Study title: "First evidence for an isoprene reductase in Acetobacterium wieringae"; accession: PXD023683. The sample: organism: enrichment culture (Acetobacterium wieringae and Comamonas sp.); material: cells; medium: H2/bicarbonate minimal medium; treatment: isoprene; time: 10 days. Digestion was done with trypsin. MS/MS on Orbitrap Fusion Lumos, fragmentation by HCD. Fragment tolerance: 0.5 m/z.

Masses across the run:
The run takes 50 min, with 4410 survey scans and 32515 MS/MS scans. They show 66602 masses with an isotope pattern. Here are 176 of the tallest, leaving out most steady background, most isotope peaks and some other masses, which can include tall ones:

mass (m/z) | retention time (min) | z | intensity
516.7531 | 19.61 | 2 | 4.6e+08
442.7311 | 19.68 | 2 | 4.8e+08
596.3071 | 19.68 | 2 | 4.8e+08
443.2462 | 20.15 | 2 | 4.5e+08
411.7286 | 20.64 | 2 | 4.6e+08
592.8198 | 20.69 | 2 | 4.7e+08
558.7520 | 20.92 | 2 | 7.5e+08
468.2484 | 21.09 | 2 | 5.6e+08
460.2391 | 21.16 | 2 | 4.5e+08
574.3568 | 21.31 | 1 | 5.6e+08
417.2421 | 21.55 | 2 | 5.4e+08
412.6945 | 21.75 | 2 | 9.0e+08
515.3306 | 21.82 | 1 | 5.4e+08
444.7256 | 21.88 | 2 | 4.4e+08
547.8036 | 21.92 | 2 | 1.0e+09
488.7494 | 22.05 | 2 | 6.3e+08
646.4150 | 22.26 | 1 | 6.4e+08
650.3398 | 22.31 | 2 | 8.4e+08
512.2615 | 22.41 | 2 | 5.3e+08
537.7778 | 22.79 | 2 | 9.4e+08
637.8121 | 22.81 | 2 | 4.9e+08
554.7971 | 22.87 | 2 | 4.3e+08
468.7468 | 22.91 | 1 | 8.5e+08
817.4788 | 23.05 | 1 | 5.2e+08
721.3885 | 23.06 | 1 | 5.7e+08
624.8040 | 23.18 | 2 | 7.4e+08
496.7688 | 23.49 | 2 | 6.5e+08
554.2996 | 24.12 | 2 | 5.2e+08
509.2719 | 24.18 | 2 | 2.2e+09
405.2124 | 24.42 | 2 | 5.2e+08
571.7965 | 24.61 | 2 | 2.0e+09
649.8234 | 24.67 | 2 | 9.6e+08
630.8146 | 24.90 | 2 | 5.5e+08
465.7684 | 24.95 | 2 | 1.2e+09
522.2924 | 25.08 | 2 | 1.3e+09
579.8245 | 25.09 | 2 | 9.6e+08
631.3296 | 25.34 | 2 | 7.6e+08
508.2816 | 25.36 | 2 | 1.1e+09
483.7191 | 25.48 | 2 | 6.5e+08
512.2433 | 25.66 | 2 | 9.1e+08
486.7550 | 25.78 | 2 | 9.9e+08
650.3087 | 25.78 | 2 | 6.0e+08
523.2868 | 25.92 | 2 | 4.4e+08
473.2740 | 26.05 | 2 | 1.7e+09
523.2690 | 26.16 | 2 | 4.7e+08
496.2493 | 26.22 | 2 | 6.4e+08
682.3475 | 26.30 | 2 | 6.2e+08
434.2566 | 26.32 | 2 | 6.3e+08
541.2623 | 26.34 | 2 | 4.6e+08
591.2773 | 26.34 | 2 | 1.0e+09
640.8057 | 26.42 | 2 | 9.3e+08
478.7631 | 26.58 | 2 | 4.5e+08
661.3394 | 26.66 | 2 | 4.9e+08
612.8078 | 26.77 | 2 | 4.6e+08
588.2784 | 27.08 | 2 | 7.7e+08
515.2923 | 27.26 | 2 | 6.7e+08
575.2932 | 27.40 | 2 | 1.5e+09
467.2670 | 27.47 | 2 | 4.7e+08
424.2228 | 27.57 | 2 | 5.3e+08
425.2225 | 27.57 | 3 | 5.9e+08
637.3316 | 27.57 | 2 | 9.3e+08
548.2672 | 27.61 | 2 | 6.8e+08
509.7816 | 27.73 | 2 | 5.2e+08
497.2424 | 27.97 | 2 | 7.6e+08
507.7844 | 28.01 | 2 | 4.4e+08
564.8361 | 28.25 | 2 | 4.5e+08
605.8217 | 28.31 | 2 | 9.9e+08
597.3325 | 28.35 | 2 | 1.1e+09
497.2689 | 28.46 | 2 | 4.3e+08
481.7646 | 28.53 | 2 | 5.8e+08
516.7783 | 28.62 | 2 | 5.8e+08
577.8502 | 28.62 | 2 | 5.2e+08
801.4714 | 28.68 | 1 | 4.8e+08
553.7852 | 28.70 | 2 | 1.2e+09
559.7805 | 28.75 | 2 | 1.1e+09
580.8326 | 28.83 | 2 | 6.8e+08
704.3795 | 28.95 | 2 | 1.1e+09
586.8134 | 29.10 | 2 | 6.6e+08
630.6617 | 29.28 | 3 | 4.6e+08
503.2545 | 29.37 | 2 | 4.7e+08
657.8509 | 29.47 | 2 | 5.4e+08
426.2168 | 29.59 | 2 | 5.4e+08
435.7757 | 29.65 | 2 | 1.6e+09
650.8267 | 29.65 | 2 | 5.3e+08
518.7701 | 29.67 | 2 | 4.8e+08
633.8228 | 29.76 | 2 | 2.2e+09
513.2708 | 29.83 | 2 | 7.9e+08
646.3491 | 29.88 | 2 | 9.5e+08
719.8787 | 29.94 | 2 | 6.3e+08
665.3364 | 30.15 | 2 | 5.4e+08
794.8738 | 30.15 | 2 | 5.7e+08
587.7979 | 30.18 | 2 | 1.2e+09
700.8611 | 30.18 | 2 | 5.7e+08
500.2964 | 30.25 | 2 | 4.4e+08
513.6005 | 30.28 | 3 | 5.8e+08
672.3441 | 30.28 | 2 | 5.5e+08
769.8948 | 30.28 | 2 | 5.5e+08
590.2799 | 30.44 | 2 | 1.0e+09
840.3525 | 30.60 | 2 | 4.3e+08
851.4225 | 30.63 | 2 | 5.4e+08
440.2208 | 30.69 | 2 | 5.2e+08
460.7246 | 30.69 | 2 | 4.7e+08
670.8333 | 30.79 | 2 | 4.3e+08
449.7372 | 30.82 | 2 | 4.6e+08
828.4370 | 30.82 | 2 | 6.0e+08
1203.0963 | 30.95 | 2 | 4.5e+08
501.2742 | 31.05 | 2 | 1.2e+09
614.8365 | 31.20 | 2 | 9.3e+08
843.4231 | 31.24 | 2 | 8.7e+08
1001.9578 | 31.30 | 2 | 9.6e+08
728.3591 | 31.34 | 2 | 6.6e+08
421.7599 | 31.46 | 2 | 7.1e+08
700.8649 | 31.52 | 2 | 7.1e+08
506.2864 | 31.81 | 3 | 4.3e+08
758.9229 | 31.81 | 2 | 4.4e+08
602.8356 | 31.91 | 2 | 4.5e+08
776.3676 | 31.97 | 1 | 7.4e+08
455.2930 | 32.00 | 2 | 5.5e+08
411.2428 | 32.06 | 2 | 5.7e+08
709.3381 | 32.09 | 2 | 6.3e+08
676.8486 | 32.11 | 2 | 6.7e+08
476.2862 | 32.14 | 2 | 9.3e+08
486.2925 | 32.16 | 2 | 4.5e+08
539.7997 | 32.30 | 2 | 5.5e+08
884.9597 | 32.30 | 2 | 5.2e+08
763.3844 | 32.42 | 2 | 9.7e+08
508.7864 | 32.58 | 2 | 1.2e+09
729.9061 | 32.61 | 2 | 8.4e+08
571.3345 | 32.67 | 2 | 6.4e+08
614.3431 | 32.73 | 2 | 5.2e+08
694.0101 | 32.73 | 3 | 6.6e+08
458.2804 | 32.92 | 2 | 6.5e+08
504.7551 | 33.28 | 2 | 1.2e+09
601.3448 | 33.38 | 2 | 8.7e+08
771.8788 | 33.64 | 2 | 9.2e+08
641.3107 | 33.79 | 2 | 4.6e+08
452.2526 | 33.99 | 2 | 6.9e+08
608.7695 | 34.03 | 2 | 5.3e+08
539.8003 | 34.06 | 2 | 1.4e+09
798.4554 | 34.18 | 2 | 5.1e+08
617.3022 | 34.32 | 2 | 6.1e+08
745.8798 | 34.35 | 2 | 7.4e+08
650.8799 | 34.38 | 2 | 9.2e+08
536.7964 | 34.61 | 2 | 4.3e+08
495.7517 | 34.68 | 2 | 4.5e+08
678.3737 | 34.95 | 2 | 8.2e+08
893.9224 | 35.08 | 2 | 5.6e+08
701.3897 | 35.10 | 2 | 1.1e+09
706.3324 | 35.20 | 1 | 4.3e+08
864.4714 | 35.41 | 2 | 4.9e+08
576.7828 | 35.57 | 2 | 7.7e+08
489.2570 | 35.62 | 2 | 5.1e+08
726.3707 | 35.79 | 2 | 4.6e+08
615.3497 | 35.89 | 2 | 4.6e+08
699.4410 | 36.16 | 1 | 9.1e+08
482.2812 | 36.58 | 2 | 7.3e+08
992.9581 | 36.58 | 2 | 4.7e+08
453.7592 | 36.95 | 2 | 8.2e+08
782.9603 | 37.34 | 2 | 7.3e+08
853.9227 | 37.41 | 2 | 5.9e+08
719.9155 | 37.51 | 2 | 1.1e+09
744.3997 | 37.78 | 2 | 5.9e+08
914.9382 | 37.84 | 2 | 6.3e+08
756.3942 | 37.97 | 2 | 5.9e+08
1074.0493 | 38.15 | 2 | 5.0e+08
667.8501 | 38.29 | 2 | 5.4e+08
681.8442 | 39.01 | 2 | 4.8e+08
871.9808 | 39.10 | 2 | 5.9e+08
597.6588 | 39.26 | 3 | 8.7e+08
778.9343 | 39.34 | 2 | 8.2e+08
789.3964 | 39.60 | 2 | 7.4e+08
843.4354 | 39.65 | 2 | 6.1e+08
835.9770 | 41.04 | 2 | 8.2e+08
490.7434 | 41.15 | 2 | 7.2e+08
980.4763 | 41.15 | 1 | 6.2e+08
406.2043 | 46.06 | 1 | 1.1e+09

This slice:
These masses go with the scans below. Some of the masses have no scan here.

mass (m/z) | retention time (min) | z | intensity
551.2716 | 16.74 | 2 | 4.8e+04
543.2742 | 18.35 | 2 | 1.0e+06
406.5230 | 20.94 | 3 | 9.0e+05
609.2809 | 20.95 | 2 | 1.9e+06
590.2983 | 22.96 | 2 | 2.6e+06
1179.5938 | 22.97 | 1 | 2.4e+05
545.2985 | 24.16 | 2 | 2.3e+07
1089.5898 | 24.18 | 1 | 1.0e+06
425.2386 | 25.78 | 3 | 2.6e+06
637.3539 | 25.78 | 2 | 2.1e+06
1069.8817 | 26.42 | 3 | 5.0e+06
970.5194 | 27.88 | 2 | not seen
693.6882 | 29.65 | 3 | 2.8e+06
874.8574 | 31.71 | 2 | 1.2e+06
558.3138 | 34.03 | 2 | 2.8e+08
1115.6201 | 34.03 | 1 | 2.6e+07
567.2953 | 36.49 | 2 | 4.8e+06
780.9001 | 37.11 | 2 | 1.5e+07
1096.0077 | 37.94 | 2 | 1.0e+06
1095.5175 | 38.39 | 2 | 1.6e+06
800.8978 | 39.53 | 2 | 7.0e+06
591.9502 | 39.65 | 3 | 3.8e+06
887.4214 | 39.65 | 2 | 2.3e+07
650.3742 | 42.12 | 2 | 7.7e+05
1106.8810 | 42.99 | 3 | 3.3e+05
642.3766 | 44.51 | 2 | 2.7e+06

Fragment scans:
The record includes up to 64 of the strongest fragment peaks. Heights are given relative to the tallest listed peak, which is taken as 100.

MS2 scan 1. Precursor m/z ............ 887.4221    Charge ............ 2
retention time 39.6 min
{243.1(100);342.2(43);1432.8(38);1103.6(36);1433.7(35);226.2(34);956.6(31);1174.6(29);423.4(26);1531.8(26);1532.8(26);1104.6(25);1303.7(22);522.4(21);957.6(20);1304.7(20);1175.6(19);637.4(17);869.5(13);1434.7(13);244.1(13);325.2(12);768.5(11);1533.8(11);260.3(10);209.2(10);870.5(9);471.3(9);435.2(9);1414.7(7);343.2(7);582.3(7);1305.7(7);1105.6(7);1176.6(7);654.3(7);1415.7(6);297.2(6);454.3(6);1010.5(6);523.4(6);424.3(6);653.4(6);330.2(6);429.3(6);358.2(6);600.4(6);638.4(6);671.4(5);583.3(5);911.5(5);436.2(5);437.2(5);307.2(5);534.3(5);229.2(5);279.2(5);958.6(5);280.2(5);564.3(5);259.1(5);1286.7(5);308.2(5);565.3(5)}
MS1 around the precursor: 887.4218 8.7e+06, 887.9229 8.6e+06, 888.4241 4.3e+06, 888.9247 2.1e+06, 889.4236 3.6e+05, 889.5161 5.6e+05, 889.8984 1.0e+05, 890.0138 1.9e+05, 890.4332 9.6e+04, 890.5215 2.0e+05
Match: NQVEEAFSTMDVYLK (secure)
Peaks accounted for:
260.3 y2
423.4 y3
522.4 y4
637.4 y5
768.5 y6
869.5 y7
435.2 y7^2
956.6 y8
1103.6 y9
1174.6 y10
1303.7 y11
1432.8 y12
1531.8 y13
243.1 b2
342.2 b3
471.3 b4
600.4 b5
671.4 b6
1286.7 y11-NH3
1414.7 y12-H2O
226.2 b2-NH3
325.2 b3-NH3
454.3 b4-NH3
582.3 b5-H2O
653.4 b6-H2O
654.3 b6-NH3
424.3 y3 M+1
523.4 y4 M+1
638.4 y5 M+1
870.5 y7 M+1
957.6 y8 M+1
1104.6 y9 M+1
1175.6 y10 M+1
1304.7 y11 M+1
1433.7 y12 M+1
1532.8 y13 M+1

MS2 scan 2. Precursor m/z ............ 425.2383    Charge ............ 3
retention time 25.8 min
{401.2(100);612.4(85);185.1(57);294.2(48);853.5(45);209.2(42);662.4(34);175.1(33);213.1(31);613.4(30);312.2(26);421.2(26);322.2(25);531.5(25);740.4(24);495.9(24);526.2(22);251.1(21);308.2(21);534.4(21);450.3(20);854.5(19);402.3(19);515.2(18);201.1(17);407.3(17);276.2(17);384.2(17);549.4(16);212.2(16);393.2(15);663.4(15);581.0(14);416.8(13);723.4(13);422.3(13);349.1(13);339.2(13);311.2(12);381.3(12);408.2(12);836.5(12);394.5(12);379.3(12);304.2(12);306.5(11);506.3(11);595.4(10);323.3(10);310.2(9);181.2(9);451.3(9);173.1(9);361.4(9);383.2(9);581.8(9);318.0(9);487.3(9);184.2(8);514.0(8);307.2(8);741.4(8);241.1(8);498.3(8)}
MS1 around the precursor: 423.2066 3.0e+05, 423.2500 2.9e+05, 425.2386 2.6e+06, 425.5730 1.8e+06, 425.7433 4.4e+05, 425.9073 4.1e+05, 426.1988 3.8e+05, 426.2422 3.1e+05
Match: LVAHLQPNPER (secure)
Peaks accounted for:
175.1 y1
304.2 y2
401.2 y3
201.1 y3^2
515.2 y4
612.4 y5
740.4 y6
853.5 y7
495.9 y8^2
531.5 y9^2
581.0 y10^2
213.1 b2
421.2 b4
534.4 b5
662.4 b6
383.2 y3-H2O
384.2 y3-NH3
498.3 y4-NH3
185.1 a2
393.2 a4
402.3 y3 M+1
613.4 y5 M+1
663.4 b6 M+1
854.5 y7 M+1

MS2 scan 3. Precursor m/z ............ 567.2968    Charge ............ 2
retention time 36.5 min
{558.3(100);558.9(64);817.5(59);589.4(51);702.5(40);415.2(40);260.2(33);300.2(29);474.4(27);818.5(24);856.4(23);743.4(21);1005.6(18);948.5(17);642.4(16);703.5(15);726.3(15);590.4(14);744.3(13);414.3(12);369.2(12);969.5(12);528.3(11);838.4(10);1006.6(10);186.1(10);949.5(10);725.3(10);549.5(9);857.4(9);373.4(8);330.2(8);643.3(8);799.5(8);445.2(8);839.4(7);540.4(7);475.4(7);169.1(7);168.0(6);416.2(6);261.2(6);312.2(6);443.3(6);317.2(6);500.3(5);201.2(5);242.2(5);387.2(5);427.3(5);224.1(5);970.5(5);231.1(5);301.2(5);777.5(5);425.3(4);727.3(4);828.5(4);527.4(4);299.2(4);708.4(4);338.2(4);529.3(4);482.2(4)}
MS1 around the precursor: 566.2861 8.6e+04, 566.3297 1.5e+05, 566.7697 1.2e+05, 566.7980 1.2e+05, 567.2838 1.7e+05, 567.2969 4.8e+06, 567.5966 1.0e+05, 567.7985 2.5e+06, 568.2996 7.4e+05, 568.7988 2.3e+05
Match: QGMDLDTILK (secure)
Peaks accounted for:
260.2 y2
373.4 y3
474.4 y4
589.4 y5
702.5 y6
817.5 y7
948.5 y8
1005.6 y9
186.1 b2
317.2 b3
242.2 y2-H2O
799.5 y7-H2O
168.0 b2-H2O
169.1 b2-NH3
299.2 b3-H2O
300.2 b3-NH3
414.3 b4-H2O
415.2 b4-NH3
527.4 b5-H2O
528.3 b5-NH3
642.4 b6-H2O
743.4 b7-H2O
856.4 b8-H2O
969.5 b9-H2O
558.3 p-H2O^2
416.2 b4-NH3 M+1
475.4 y4 M+1
529.3 b5-NH3 M+1
590.4 y5 M+1
703.5 y6 M+1
818.5 y7 M+1
949.5 y8 M+1
1006.6 y9 M+1

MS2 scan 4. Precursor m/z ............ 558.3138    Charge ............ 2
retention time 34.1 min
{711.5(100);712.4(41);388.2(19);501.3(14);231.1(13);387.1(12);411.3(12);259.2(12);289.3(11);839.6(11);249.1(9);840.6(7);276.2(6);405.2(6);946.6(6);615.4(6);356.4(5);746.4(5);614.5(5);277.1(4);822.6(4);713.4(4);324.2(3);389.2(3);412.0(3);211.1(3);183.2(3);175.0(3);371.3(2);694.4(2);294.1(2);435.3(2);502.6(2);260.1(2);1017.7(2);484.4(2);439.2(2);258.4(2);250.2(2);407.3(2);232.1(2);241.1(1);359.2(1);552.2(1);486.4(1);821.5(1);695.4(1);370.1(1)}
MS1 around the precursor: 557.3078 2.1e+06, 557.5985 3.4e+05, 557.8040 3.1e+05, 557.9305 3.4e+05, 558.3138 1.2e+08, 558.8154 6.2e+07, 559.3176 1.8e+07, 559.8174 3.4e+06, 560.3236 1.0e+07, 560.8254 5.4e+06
Match: EFQPLIVGGR (secure)
Peaks accounted for:
175.0 y1
289.3 y3
501.3 y5
614.5 y6
711.5 y7
356.4 y7^2
839.6 y8
405.2 b3
615.4 b5
371.3 y4-NH3
694.4 y7-NH3
822.6 y8-NH3
259.2 b2-H2O
387.1 b3-H2O
388.2 b3-NH3
249.1 a2
389.2 b3-NH3 M+1
695.4 y7-NH3 M+1
712.4 y7 M+1
840.6 y8 M+1

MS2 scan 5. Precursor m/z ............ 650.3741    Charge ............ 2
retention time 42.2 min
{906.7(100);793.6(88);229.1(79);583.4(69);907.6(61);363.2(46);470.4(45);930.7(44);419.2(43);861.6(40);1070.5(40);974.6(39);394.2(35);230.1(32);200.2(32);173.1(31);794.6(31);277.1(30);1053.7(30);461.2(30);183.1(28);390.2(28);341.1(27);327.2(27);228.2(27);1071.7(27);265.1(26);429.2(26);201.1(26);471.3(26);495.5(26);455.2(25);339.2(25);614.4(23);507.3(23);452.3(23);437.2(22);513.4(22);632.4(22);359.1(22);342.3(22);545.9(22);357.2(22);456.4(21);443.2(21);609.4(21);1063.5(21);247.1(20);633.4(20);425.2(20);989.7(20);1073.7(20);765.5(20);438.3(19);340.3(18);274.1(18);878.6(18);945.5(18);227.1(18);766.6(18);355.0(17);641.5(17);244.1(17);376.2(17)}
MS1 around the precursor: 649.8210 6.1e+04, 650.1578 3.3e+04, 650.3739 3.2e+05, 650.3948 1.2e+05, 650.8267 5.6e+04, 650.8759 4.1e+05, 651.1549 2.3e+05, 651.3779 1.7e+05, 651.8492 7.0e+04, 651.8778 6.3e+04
Match: KPMILPILM[+15.9949]EV (secure)
Peaks accounted for:
247.1 y2
394.2 y3
507.3 y4
357.2 b3
470.4 b4
583.4 b5
793.6 b7
906.7 b8
1053.7 b9
376.2 y3-H2O
339.2 b3-H2O
452.3 b4-H2O
878.6 a8
641.5 p-H2O^2
794.6 b7 M+1
907.6 b8 M+1

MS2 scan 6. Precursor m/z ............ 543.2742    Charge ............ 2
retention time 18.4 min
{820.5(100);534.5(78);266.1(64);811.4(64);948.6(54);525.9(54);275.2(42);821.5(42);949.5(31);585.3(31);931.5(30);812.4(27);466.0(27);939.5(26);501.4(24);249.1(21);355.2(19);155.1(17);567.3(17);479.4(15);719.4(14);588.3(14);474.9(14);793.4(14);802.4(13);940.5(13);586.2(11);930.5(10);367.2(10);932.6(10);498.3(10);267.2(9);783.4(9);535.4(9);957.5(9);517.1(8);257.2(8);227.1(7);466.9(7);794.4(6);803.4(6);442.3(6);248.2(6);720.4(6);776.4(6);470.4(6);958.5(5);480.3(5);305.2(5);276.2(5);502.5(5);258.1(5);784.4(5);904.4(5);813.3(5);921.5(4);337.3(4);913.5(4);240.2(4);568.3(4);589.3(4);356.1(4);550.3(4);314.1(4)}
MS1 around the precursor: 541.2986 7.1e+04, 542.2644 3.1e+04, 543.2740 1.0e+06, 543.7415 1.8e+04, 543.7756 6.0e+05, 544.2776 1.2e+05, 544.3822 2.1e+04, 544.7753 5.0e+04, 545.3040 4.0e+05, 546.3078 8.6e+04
Match: HQTMSPEKK (secure)
Peaks accounted for:
275.2 y2
501.4 y4
588.3 y5
719.4 y6
820.5 y7
948.6 y8
474.9 y8^2
266.1 b2
367.2 b3
498.3 b4
585.3 b5
811.4 b7
939.5 b8
257.2 y2-H2O
802.4 y7-H2O
930.5 y8-H2O
931.5 y8-NH3
248.2 b2-H2O
249.1 b2-NH3
567.3 b5-H2O
793.4 b7-H2O
921.5 b8-H2O
783.4 a7
534.5 p-H2O^2
502.5 y4 M+1
586.2 b5 M+1
589.3 y5 M+1
720.4 y6 M+1
812.4 b7 M+1
821.5 y7 M+1
932.6 y8-NH3 M+1
940.5 b8 M+1
949.5 y8 M+1

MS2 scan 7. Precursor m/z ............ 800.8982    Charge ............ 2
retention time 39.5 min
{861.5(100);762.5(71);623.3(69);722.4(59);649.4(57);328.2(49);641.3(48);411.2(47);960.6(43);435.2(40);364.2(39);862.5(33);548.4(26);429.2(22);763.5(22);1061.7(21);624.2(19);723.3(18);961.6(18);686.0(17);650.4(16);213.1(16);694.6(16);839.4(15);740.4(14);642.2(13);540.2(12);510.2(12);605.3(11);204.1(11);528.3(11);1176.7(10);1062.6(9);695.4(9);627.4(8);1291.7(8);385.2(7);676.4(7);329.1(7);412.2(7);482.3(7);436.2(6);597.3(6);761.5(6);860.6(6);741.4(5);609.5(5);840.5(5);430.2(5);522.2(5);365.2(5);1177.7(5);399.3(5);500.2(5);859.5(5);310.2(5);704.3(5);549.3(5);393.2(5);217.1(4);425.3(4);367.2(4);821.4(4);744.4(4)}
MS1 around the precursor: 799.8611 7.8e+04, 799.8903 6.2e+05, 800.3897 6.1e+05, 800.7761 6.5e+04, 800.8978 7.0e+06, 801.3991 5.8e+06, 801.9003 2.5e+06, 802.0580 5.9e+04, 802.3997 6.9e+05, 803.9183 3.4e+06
Match: [-17.0265]-QTPDDTVVLTLAC[+57.0215]GK (secure)
Peaks accounted for:
204.1 y2
364.2 y3
435.2 y4
548.4 y5
649.4 y6
762.5 y7
861.5 y8
960.6 y9
1061.7 y10
1176.7 y11
1291.7 y12
213.1 b2
310.2 b3
425.3 b4
540.2 b5
641.3 b6
740.4 b7
839.4 b8
744.4 y7-H2O
686.0 y13-H2O^2
522.2 b5-H2O
623.3 b6-H2O
722.4 b7-H2O
821.4 b8-H2O
365.2 y3 M+1
436.2 y4 M+1
549.3 y5 M+1
642.2 b6 M+1
650.4 y6 M+1
741.4 b7 M+1
763.5 y7 M+1
840.5 b8 M+1
862.5 y8 M+1
961.6 y9 M+1
1062.6 y10 M+1
1177.7 y11 M+1

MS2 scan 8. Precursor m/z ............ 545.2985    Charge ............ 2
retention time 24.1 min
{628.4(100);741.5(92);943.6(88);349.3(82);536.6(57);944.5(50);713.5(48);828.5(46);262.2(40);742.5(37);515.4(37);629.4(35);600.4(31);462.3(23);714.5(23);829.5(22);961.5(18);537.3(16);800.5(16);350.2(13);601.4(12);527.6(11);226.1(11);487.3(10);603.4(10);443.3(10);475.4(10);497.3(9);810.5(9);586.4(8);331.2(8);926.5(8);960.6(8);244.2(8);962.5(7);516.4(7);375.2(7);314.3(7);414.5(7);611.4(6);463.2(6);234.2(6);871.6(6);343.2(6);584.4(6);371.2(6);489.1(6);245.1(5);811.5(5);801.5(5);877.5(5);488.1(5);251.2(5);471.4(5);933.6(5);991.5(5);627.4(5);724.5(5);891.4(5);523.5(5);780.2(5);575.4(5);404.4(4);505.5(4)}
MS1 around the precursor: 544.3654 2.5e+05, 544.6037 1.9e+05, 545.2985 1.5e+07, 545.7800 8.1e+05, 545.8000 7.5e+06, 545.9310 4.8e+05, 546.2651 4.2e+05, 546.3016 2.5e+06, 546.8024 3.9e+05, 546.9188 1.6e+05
Match: RGEATIISDK (secure)
Peaks accounted for:
262.2 y2
349.3 y3
462.3 y4
575.4 y5
933.6 y9
343.2 b3
515.4 b5
628.4 b6
741.5 b7
828.5 b8
943.6 b9
244.2 y2-H2O
331.2 y3-H2O
497.3 b5-H2O
611.4 b6-NH3
724.5 b7-NH3
810.5 b8-H2O
926.5 b9-NH3
536.6 p-H2O^2
350.2 y3 M+1
463.2 y4 M+1
516.4 b5 M+1
629.4 b6 M+1
742.5 b7 M+1
829.5 b8 M+1
944.5 b9 M+1

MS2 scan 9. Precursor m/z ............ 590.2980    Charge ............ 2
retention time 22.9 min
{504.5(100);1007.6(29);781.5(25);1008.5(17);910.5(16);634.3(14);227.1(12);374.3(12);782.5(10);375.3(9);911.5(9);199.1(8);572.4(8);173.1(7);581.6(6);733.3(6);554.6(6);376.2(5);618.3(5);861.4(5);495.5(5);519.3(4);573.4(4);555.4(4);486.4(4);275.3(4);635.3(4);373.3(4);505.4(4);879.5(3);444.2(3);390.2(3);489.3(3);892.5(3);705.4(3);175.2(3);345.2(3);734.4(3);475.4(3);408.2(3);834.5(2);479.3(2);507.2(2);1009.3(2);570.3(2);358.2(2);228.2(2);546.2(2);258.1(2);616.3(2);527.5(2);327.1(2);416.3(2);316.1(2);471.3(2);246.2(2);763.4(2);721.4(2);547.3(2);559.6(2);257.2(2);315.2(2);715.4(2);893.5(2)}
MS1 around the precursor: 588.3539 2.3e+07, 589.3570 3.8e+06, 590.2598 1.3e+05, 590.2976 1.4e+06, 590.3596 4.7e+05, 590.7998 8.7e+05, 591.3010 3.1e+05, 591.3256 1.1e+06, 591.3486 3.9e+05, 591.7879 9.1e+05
Match: ATPEYEDVKK (secure)
Peaks accounted for:
275.3 y2
374.3 y3
489.3 y4
618.3 y5
781.5 y6
910.5 y7
1007.6 y8
504.5 y8^2
173.1 b2
257.2 y2-H2O
763.4 y6-H2O
892.5 y7-H2O
782.5 y6 M+1
911.5 y7 M+1
1008.5 y8 M+1

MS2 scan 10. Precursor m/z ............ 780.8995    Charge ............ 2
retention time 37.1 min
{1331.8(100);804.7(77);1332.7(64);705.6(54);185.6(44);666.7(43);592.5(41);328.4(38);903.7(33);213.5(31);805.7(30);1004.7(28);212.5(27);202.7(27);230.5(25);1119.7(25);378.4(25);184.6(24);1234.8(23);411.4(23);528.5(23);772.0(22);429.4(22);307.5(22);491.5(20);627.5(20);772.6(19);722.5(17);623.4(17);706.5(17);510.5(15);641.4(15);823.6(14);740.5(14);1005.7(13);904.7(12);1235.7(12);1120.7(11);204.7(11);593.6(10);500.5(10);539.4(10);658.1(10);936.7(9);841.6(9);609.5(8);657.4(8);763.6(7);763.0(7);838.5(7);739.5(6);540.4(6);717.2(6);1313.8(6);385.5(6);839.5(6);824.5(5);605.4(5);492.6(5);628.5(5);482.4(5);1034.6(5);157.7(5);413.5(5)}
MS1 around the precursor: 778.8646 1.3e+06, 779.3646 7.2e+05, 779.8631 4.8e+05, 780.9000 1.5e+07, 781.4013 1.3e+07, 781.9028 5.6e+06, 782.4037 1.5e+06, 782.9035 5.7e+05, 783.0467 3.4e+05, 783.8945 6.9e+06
Match: QTPDDTVVLTLACGK (secure)
Peaks accounted for:
307.5 y3
378.4 y4
491.5 y5
592.5 y6
705.6 y7
804.7 y8
903.7 y9
1004.7 y10
1119.7 y11
1234.8 y12
1331.8 y13
666.7 y13^2
717.2 y14^2
230.5 b2
1313.8 y13-H2O
657.4 y13-H2O^2
539.4 b5-H2O
641.4 b6-NH3
739.5 b7-H2O
740.5 b7-NH3
838.5 b8-H2O
772.0 p-H2O^2
492.6 y5 M+1
593.6 y6 M+1
706.5 y7 M+1
805.7 y8 M+1
904.7 y9 M+1
1005.7 y10 M+1
1120.7 y11 M+1
1235.7 y12 M+1
1332.7 y13 M+1

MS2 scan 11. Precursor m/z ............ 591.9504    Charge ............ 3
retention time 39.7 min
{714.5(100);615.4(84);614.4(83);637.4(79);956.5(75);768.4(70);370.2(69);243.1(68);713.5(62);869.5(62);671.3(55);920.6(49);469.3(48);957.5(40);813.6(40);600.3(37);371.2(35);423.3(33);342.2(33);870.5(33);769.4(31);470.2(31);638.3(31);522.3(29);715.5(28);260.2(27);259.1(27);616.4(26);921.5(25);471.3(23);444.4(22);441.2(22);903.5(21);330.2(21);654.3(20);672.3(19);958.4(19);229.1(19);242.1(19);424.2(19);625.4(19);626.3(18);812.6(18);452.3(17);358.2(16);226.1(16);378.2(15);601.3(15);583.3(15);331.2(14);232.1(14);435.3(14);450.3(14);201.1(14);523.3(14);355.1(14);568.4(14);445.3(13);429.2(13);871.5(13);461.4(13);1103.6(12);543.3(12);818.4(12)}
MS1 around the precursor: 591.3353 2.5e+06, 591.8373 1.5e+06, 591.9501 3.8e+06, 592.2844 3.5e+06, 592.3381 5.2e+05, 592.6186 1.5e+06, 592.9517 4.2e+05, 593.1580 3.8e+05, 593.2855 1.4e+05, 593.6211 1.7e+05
The same neutral mass as scan 1, at another charge and at about the same time. Shared peaks include that scan's y3, y4, y5, y6, y7, y7^2, y8 and y9.
Match: NQVEEAFSTMDVYLK (secure)
Peaks accounted for:
260.2 y2
423.3 y3
522.3 y4
637.4 y5
768.4 y6
869.5 y7
435.3 y7^2
956.5 y8
1103.6 y9
243.1 b2
342.2 b3
600.3 b5
671.3 b6
818.4 b7
226.1 b2-NH3
583.3 b5-NH3
654.3 b6-NH3
444.4 b8-H2O^2
523.3 y4 M+1
601.3 b5 M+1
638.3 y5 M+1
672.3 b6 M+1
769.4 y6 M+1
870.5 y7 M+1
957.5 y8 M+1

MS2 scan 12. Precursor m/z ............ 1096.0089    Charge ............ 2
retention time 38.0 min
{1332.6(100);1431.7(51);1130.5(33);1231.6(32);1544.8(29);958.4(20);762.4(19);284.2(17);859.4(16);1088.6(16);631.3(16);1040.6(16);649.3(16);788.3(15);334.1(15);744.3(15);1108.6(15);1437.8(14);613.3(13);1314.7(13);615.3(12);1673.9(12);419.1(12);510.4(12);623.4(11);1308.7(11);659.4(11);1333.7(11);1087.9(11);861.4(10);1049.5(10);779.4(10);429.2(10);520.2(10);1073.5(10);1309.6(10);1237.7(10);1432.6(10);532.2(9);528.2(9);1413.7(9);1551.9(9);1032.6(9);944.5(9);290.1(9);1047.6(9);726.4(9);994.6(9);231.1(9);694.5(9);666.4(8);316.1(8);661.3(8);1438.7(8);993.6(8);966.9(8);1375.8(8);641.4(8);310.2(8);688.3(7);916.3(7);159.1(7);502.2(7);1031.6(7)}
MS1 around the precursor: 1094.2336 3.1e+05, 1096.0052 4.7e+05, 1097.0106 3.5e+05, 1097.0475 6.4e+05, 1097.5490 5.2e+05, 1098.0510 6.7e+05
Match: GGYTDFIEAEN[+0.9840]GEIALAEYK (probable)
Peaks accounted for:
310.2 y2
510.4 y4
694.5 y6
993.6 y9
1108.6 y10
1237.7 y11
1308.7 y12
1437.8 y13
641.4 b6
613.3 a6
726.4 a7
623.4 y5 or b6-H2O
1087.9 p-NH3^2
1309.6 y12 M+1
1438.7 y13 M+1

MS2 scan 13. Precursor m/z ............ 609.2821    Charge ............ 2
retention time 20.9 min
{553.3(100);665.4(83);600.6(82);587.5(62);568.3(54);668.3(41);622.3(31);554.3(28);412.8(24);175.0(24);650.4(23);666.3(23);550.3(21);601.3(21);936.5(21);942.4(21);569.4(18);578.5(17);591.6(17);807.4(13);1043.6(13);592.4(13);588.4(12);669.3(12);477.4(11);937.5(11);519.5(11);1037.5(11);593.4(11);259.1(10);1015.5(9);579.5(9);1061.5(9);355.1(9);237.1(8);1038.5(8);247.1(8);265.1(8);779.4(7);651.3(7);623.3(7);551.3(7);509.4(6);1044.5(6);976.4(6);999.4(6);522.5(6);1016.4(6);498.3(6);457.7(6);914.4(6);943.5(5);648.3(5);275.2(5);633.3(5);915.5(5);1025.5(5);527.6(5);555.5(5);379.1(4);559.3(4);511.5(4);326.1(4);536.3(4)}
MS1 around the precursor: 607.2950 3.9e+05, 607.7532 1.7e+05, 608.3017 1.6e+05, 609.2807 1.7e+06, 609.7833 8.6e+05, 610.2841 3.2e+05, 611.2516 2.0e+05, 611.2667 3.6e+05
Match: YTERN[+0.9840]GGYTR (secure)
Peaks accounted for:
175.0 y1
553.3 y5
668.3 y6
412.8 y7^2
477.4 y8^2
265.1 b2
550.3 b4
665.4 b5
779.4 b7
942.4 b8
1043.6 b9
259.1 y2-NH3
536.3 y5-NH3
650.4 y6-H2O
807.4 y7-NH3
936.5 y8-NH3
1037.5 y9-NH3
247.1 b2-H2O
648.3 b5-NH3
1025.5 b9-H2O
237.1 a2
914.4 a8
1015.5 a9
600.6 p-H2O^2
551.3 b4 M+1
554.3 y5 M+1
666.3 b5 M+1
669.3 y6 M+1
937.5 y8-NH3 M+1
943.5 b8 M+1
1038.5 y9-NH3 M+1
1044.5 b9 M+1

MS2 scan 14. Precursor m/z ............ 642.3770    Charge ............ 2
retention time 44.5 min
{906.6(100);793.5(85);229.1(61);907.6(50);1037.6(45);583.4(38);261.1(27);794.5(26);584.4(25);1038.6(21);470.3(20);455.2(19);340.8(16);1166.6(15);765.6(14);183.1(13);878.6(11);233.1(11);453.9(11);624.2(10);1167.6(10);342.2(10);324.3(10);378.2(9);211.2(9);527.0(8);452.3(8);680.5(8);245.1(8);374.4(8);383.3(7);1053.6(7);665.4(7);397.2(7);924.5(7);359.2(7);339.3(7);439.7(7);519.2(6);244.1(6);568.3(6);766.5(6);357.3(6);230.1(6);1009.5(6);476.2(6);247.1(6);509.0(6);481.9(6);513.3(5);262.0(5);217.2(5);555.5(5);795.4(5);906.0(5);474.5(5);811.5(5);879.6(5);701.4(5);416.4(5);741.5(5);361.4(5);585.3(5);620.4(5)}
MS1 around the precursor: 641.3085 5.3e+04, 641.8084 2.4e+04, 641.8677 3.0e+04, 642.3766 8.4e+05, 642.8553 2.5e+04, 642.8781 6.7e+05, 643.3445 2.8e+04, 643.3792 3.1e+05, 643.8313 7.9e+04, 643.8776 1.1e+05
Against scan 5, this peptide measures about 15.99 Da lighter. The peaks in common include scan 5's b3, b4, b5, b7, b8 and y2. Shifted by that mass: scan 5's b9 to 1037.6, y3 to 378.2.
Match: KPMILPILMEV (secure)
Peaks accounted for:
247.1 y2
378.2 y3
701.4 y6
357.3 b3
470.3 b4
583.4 b5
680.5 b6
340.8 b6^2
793.5 b7
906.6 b8
453.9 b8^2
1037.6 b9
1166.6 b10
229.1 y2-H2O
339.3 b3-H2O
452.3 b4-H2O
555.5 a5
765.6 a7
878.6 a8
794.5 b7 M+1
907.6 b8 M+1
1038.6 b9 M+1
1167.6 b10 M+1

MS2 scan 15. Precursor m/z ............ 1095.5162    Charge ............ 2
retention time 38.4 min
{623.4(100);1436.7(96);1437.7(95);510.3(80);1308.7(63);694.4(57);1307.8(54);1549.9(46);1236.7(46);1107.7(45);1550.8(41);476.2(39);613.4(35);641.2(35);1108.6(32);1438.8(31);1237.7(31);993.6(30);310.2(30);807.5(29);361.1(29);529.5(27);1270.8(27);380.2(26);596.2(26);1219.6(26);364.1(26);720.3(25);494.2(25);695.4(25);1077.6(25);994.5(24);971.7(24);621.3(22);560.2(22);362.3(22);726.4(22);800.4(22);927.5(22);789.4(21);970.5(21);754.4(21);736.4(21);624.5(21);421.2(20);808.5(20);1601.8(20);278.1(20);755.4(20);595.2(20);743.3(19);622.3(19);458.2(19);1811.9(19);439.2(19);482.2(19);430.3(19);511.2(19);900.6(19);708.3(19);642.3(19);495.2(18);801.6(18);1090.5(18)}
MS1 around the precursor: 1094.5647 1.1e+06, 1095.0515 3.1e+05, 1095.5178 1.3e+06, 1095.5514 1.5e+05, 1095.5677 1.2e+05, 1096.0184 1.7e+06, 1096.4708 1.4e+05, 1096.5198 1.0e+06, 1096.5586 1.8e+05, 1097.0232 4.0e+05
Compared with scan 12, this peptide measures about 0.99 Da lighter. The peaks in common include that scan's b6, y2, y4, y6 and y9.
Match: GGYTDFIEAENGEIALAEYK (secure)
Peaks accounted for:
310.2 y2
439.2 y3
510.3 y4
623.4 y5
694.4 y6
807.5 y7
993.6 y9
1107.7 y10
1236.7 y11
1307.8 y12
1436.7 y13
1549.9 y14
1811.9 y16
278.1 b3
494.2 b5
641.2 b6
754.4 b7
421.2 y3-H2O
789.4 y7-H2O
1219.6 y11-NH3
361.1 b4-H2O
476.2 b5-H2O
736.4 b7-H2O
726.4 a7
511.2 y4 M+1
624.5 y5 M+1
642.3 b6 M+1
695.4 y6 M+1
994.5 y9 M+1
1108.6 y10 M+1
1237.7 y11 M+1
1437.7 y13 M+1
1550.8 y14 M+1

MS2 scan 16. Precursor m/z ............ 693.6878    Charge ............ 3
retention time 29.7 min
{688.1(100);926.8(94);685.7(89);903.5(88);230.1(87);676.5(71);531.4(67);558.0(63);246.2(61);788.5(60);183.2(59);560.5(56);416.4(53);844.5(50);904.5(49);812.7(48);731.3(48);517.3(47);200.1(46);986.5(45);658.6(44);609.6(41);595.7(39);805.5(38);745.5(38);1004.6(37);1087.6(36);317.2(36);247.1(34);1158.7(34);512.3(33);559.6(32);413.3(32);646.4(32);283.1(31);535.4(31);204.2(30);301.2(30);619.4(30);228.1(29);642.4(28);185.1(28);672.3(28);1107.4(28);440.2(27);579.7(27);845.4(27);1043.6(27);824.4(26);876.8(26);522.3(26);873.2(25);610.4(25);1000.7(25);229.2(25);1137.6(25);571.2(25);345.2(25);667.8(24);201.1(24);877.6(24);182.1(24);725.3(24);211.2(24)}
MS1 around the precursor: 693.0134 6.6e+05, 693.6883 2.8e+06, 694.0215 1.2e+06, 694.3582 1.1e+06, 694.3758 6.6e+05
Match: QVVEYAHDHGVVVEAELGK (secure)
Peaks accounted for:
204.2 y2
317.2 y3
517.3 y5
646.4 y6
745.5 y7
844.5 y8
1000.7 y10
1137.6 y11
731.3 y14^2
812.7 y15^2
876.8 y16^2
926.8 y17^2
228.1 b2
619.4 b5
667.8 b12^2
211.2 b2-NH3
672.3 b6-H2O
873.2 b16-H2O^2
200.1 a2
845.4 y8 M+1

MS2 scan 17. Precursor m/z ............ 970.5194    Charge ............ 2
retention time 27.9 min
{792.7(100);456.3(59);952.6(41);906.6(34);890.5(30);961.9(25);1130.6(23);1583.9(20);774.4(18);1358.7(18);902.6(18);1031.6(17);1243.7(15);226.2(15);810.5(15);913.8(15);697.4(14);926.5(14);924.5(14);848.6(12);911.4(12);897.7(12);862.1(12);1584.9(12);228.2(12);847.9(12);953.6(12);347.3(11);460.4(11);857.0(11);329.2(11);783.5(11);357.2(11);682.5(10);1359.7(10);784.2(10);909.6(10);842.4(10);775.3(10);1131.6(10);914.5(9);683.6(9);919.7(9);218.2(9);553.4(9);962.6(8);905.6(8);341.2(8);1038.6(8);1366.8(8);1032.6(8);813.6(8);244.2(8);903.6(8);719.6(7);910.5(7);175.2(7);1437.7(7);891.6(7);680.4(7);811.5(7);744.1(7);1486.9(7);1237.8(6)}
Match: INEPKDIVEKGQEIEAK (secure)
Peaks accounted for:
218.2 y2
347.3 y3
460.4 y4
774.4 y7
902.6 y8
1031.6 y9
1130.6 y10
1243.7 y11
1358.7 y12
1486.9 y13
744.1 y13^2
1583.9 y14
792.7 y14^2
857.0 y15^2
228.2 b2
357.2 b3
697.4 b6
810.5 b7
909.6 b8
1038.6 b9
862.1 b15^2
897.7 b16^2
783.5 y14-H2O^2
680.4 b6-NH3
329.2 a3 or y3-H2O
961.9 p-H2O^2
775.3 y7 M+1
811.5 b7 M+1
903.6 y8 M+1
910.5 b8 M+1
1032.6 y9 M+1
1131.6 y10 M+1
1359.7 y12 M+1
1584.9 y14 M+1

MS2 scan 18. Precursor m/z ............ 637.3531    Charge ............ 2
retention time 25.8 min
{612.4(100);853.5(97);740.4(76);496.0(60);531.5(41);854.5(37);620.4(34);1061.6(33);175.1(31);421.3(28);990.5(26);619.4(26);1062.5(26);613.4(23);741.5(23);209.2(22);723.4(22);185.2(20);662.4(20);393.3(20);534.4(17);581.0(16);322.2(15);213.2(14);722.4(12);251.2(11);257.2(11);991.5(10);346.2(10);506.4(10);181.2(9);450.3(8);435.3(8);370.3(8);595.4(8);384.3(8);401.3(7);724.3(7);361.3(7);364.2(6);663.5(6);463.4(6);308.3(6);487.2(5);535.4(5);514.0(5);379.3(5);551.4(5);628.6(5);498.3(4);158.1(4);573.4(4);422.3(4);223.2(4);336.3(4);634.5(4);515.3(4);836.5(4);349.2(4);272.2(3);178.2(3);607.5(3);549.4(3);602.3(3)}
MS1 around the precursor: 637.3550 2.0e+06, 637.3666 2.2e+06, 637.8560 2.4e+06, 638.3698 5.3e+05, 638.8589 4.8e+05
The same neutral mass as scan 2, at another charge and at about the same time. Shared peaks include that scan's y3, y4, y5, y6, y7, y8^2, y9^2 and y10^2.
Match: LVAHLQPNPER (secure)
Peaks accounted for:
175.1 y1
401.3 y3
515.3 y4
612.4 y5
740.4 y6
853.5 y7
990.5 y8
496.0 y8^2
1061.6 y9
531.5 y9^2
581.0 y10^2
213.2 b2
421.3 b4
534.4 b5
662.4 b6
158.1 y1-NH3
384.3 y3-NH3
498.3 y4-NH3
595.4 y5-NH3
722.4 y6-H2O
723.4 y6-NH3
836.5 y7-NH3
185.2 a2
393.3 a4
506.4 a5
634.5 a6
628.6 p-H2O^2
422.3 b4 M+1
535.4 b5 M+1
613.4 y5 M+1
663.5 b6 M+1
724.3 y6-NH3 M+1
854.5 y7 M+1
991.5 y8 M+1
1062.5 y9 M+1

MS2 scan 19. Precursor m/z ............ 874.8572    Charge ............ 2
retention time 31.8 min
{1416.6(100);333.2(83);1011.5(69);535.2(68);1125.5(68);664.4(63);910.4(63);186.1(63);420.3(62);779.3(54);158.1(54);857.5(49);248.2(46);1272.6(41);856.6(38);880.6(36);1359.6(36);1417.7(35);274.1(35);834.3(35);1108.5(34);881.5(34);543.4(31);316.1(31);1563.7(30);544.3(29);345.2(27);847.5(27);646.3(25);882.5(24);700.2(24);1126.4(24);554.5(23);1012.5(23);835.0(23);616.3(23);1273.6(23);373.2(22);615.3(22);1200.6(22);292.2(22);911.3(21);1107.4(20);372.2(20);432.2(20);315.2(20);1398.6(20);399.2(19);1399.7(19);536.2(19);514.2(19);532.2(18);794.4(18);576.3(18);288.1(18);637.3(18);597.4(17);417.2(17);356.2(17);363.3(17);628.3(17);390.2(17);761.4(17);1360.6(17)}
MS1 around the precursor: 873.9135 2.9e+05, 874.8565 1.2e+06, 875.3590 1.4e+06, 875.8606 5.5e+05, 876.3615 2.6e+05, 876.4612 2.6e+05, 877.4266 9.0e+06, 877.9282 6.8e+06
Match: NAFGSFNTMDEN[+0.9840]GDTK (secure)
Peaks accounted for:
248.2 y2
363.3 y3
420.3 y4
535.2 y5
664.4 y6
779.3 y7
910.4 y8
1011.5 y9
1125.5 y10
1272.6 y11
1359.6 y12
1416.6 y13
1563.7 y14
186.1 b2
333.2 b3
390.2 b4
345.2 y3-H2O
646.3 y6-H2O
761.4 y7-H2O
1107.4 y10-H2O
1108.5 y10-NH3
1398.6 y13-H2O
315.2 b3-H2O
316.1 b3-NH3
372.2 b4-H2O
373.2 b4-NH3
158.1 a2
536.2 y5 M+1
911.3 y8 M+1
1012.5 y9 M+1
1126.4 y10 M+1
1273.6 y11 M+1
1360.6 y12 M+1
1399.7 y13-H2O M+1
1417.7 y13 M+1

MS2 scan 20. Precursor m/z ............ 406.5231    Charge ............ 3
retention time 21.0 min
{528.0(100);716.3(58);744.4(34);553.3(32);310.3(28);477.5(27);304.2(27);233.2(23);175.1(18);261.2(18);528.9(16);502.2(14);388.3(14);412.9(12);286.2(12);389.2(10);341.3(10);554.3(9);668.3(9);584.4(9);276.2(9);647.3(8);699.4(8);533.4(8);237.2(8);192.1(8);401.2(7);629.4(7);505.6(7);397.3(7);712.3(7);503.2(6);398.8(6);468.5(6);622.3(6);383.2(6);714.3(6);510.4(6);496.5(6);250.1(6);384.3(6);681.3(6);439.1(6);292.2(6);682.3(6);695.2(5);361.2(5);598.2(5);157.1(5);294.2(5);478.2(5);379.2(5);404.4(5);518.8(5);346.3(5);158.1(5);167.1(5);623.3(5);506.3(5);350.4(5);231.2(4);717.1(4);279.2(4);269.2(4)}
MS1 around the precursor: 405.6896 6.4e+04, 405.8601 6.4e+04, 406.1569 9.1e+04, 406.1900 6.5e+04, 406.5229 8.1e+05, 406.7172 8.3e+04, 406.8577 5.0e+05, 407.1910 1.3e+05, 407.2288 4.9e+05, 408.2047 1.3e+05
The same neutral mass as scan 13, in a different charge state and at about the same time. The peaks in common include that scan's y1, y5, y6, y7^2 and y8^2.
Match: YTERN[+0.9840]GGYTR (probable)
Peaks accounted for:
175.1 y1
276.2 y2
439.1 y3
553.3 y5
668.3 y6
412.9 y7^2
477.5 y8^2
528.0 y9^2
647.3 b5-H2O
237.2 a2
554.3 y5 M+1

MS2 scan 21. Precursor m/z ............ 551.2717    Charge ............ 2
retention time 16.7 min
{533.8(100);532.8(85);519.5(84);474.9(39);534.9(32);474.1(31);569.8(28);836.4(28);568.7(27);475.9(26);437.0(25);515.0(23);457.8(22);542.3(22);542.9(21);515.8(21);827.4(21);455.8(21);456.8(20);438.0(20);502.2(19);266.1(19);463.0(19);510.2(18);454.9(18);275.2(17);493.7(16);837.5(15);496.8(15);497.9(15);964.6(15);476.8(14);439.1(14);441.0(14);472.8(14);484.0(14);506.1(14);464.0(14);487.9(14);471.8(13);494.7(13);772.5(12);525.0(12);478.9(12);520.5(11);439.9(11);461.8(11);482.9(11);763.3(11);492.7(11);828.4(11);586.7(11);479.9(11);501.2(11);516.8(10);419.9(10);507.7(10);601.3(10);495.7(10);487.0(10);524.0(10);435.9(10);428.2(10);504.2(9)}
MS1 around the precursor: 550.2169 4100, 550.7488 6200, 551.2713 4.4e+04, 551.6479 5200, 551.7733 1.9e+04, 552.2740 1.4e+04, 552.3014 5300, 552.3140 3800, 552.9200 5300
Compared with scan 6, this peptide measures about 16.00 Da heavier. The peaks in common include scan 6's b2, y2 and y4. Shifted by that mass, divided by the ion's charge: scan 6's b5 to 601.3, b7 to 827.4, y7 to 836.4, y8 to 964.6, y8^2 to 482.9.
Match: HQTM[+15.9949]SPEKK (probable)
Peaks accounted for:
275.2 y2
501.2 y4
836.4 y7
964.6 y8
482.9 y8^2
266.1 b2
601.3 b5
827.4 b7
542.3 p-H2O^2
828.4 b7 M+1
837.5 y7 M+1

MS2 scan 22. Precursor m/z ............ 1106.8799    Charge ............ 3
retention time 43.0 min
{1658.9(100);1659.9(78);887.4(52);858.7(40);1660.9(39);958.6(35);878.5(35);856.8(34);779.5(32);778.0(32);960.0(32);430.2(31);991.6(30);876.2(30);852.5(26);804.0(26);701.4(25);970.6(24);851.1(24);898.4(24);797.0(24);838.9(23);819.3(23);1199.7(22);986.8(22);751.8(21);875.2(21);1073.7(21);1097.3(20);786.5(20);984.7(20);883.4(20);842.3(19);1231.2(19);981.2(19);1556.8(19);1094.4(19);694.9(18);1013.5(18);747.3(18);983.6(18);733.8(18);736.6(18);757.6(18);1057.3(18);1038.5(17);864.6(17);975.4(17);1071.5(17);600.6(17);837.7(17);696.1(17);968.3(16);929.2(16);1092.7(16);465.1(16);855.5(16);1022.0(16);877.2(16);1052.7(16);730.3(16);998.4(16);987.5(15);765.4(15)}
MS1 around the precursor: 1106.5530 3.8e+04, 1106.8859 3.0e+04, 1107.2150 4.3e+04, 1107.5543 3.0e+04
Match: none found

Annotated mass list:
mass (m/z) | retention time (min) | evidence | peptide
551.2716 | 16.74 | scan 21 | HQTM[+15.9949]SPEKK
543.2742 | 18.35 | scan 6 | HQTMSPEKK
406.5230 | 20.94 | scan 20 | YTERN[+0.9840]GGYTR
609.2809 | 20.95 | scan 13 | YTERN[+0.9840]GGYTR
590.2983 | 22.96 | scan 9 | ATPEYEDVKK
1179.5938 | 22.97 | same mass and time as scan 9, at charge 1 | ATPEYEDVKK
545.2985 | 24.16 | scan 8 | RGEATIISDK
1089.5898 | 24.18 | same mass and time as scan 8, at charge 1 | RGEATIISDK
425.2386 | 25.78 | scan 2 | LVAHLQPNPER
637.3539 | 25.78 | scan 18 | LVAHLQPNPER
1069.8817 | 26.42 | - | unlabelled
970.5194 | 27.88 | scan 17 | INEPKDIVEKGQEIEAK
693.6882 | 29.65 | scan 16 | QVVEYAHDHGVVVEAELGK
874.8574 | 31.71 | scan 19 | NAFGSFNTMDEN[+0.9840]GDTK
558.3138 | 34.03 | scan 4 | EFQPLIVGGR
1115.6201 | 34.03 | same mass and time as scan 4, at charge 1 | EFQPLIVGGR
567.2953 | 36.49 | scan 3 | QGMDLDTILK
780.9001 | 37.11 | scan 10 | QTPDDTVVLTLACGK
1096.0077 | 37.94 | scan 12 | GGYTDFIEAEN[+0.9840]GEIALAEYK
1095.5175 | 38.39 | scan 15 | GGYTDFIEAENGEIALAEYK
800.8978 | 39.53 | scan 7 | [-17.0265]-QTPDDTVVLTLAC[+57.0215]GK
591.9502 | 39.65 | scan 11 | NQVEEAFSTMDVYLK
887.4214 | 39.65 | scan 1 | NQVEEAFSTMDVYLK
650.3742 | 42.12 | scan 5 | KPMILPILM[+15.9949]EV
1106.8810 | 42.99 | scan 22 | unlabelled
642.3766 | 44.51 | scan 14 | KPMILPILMEV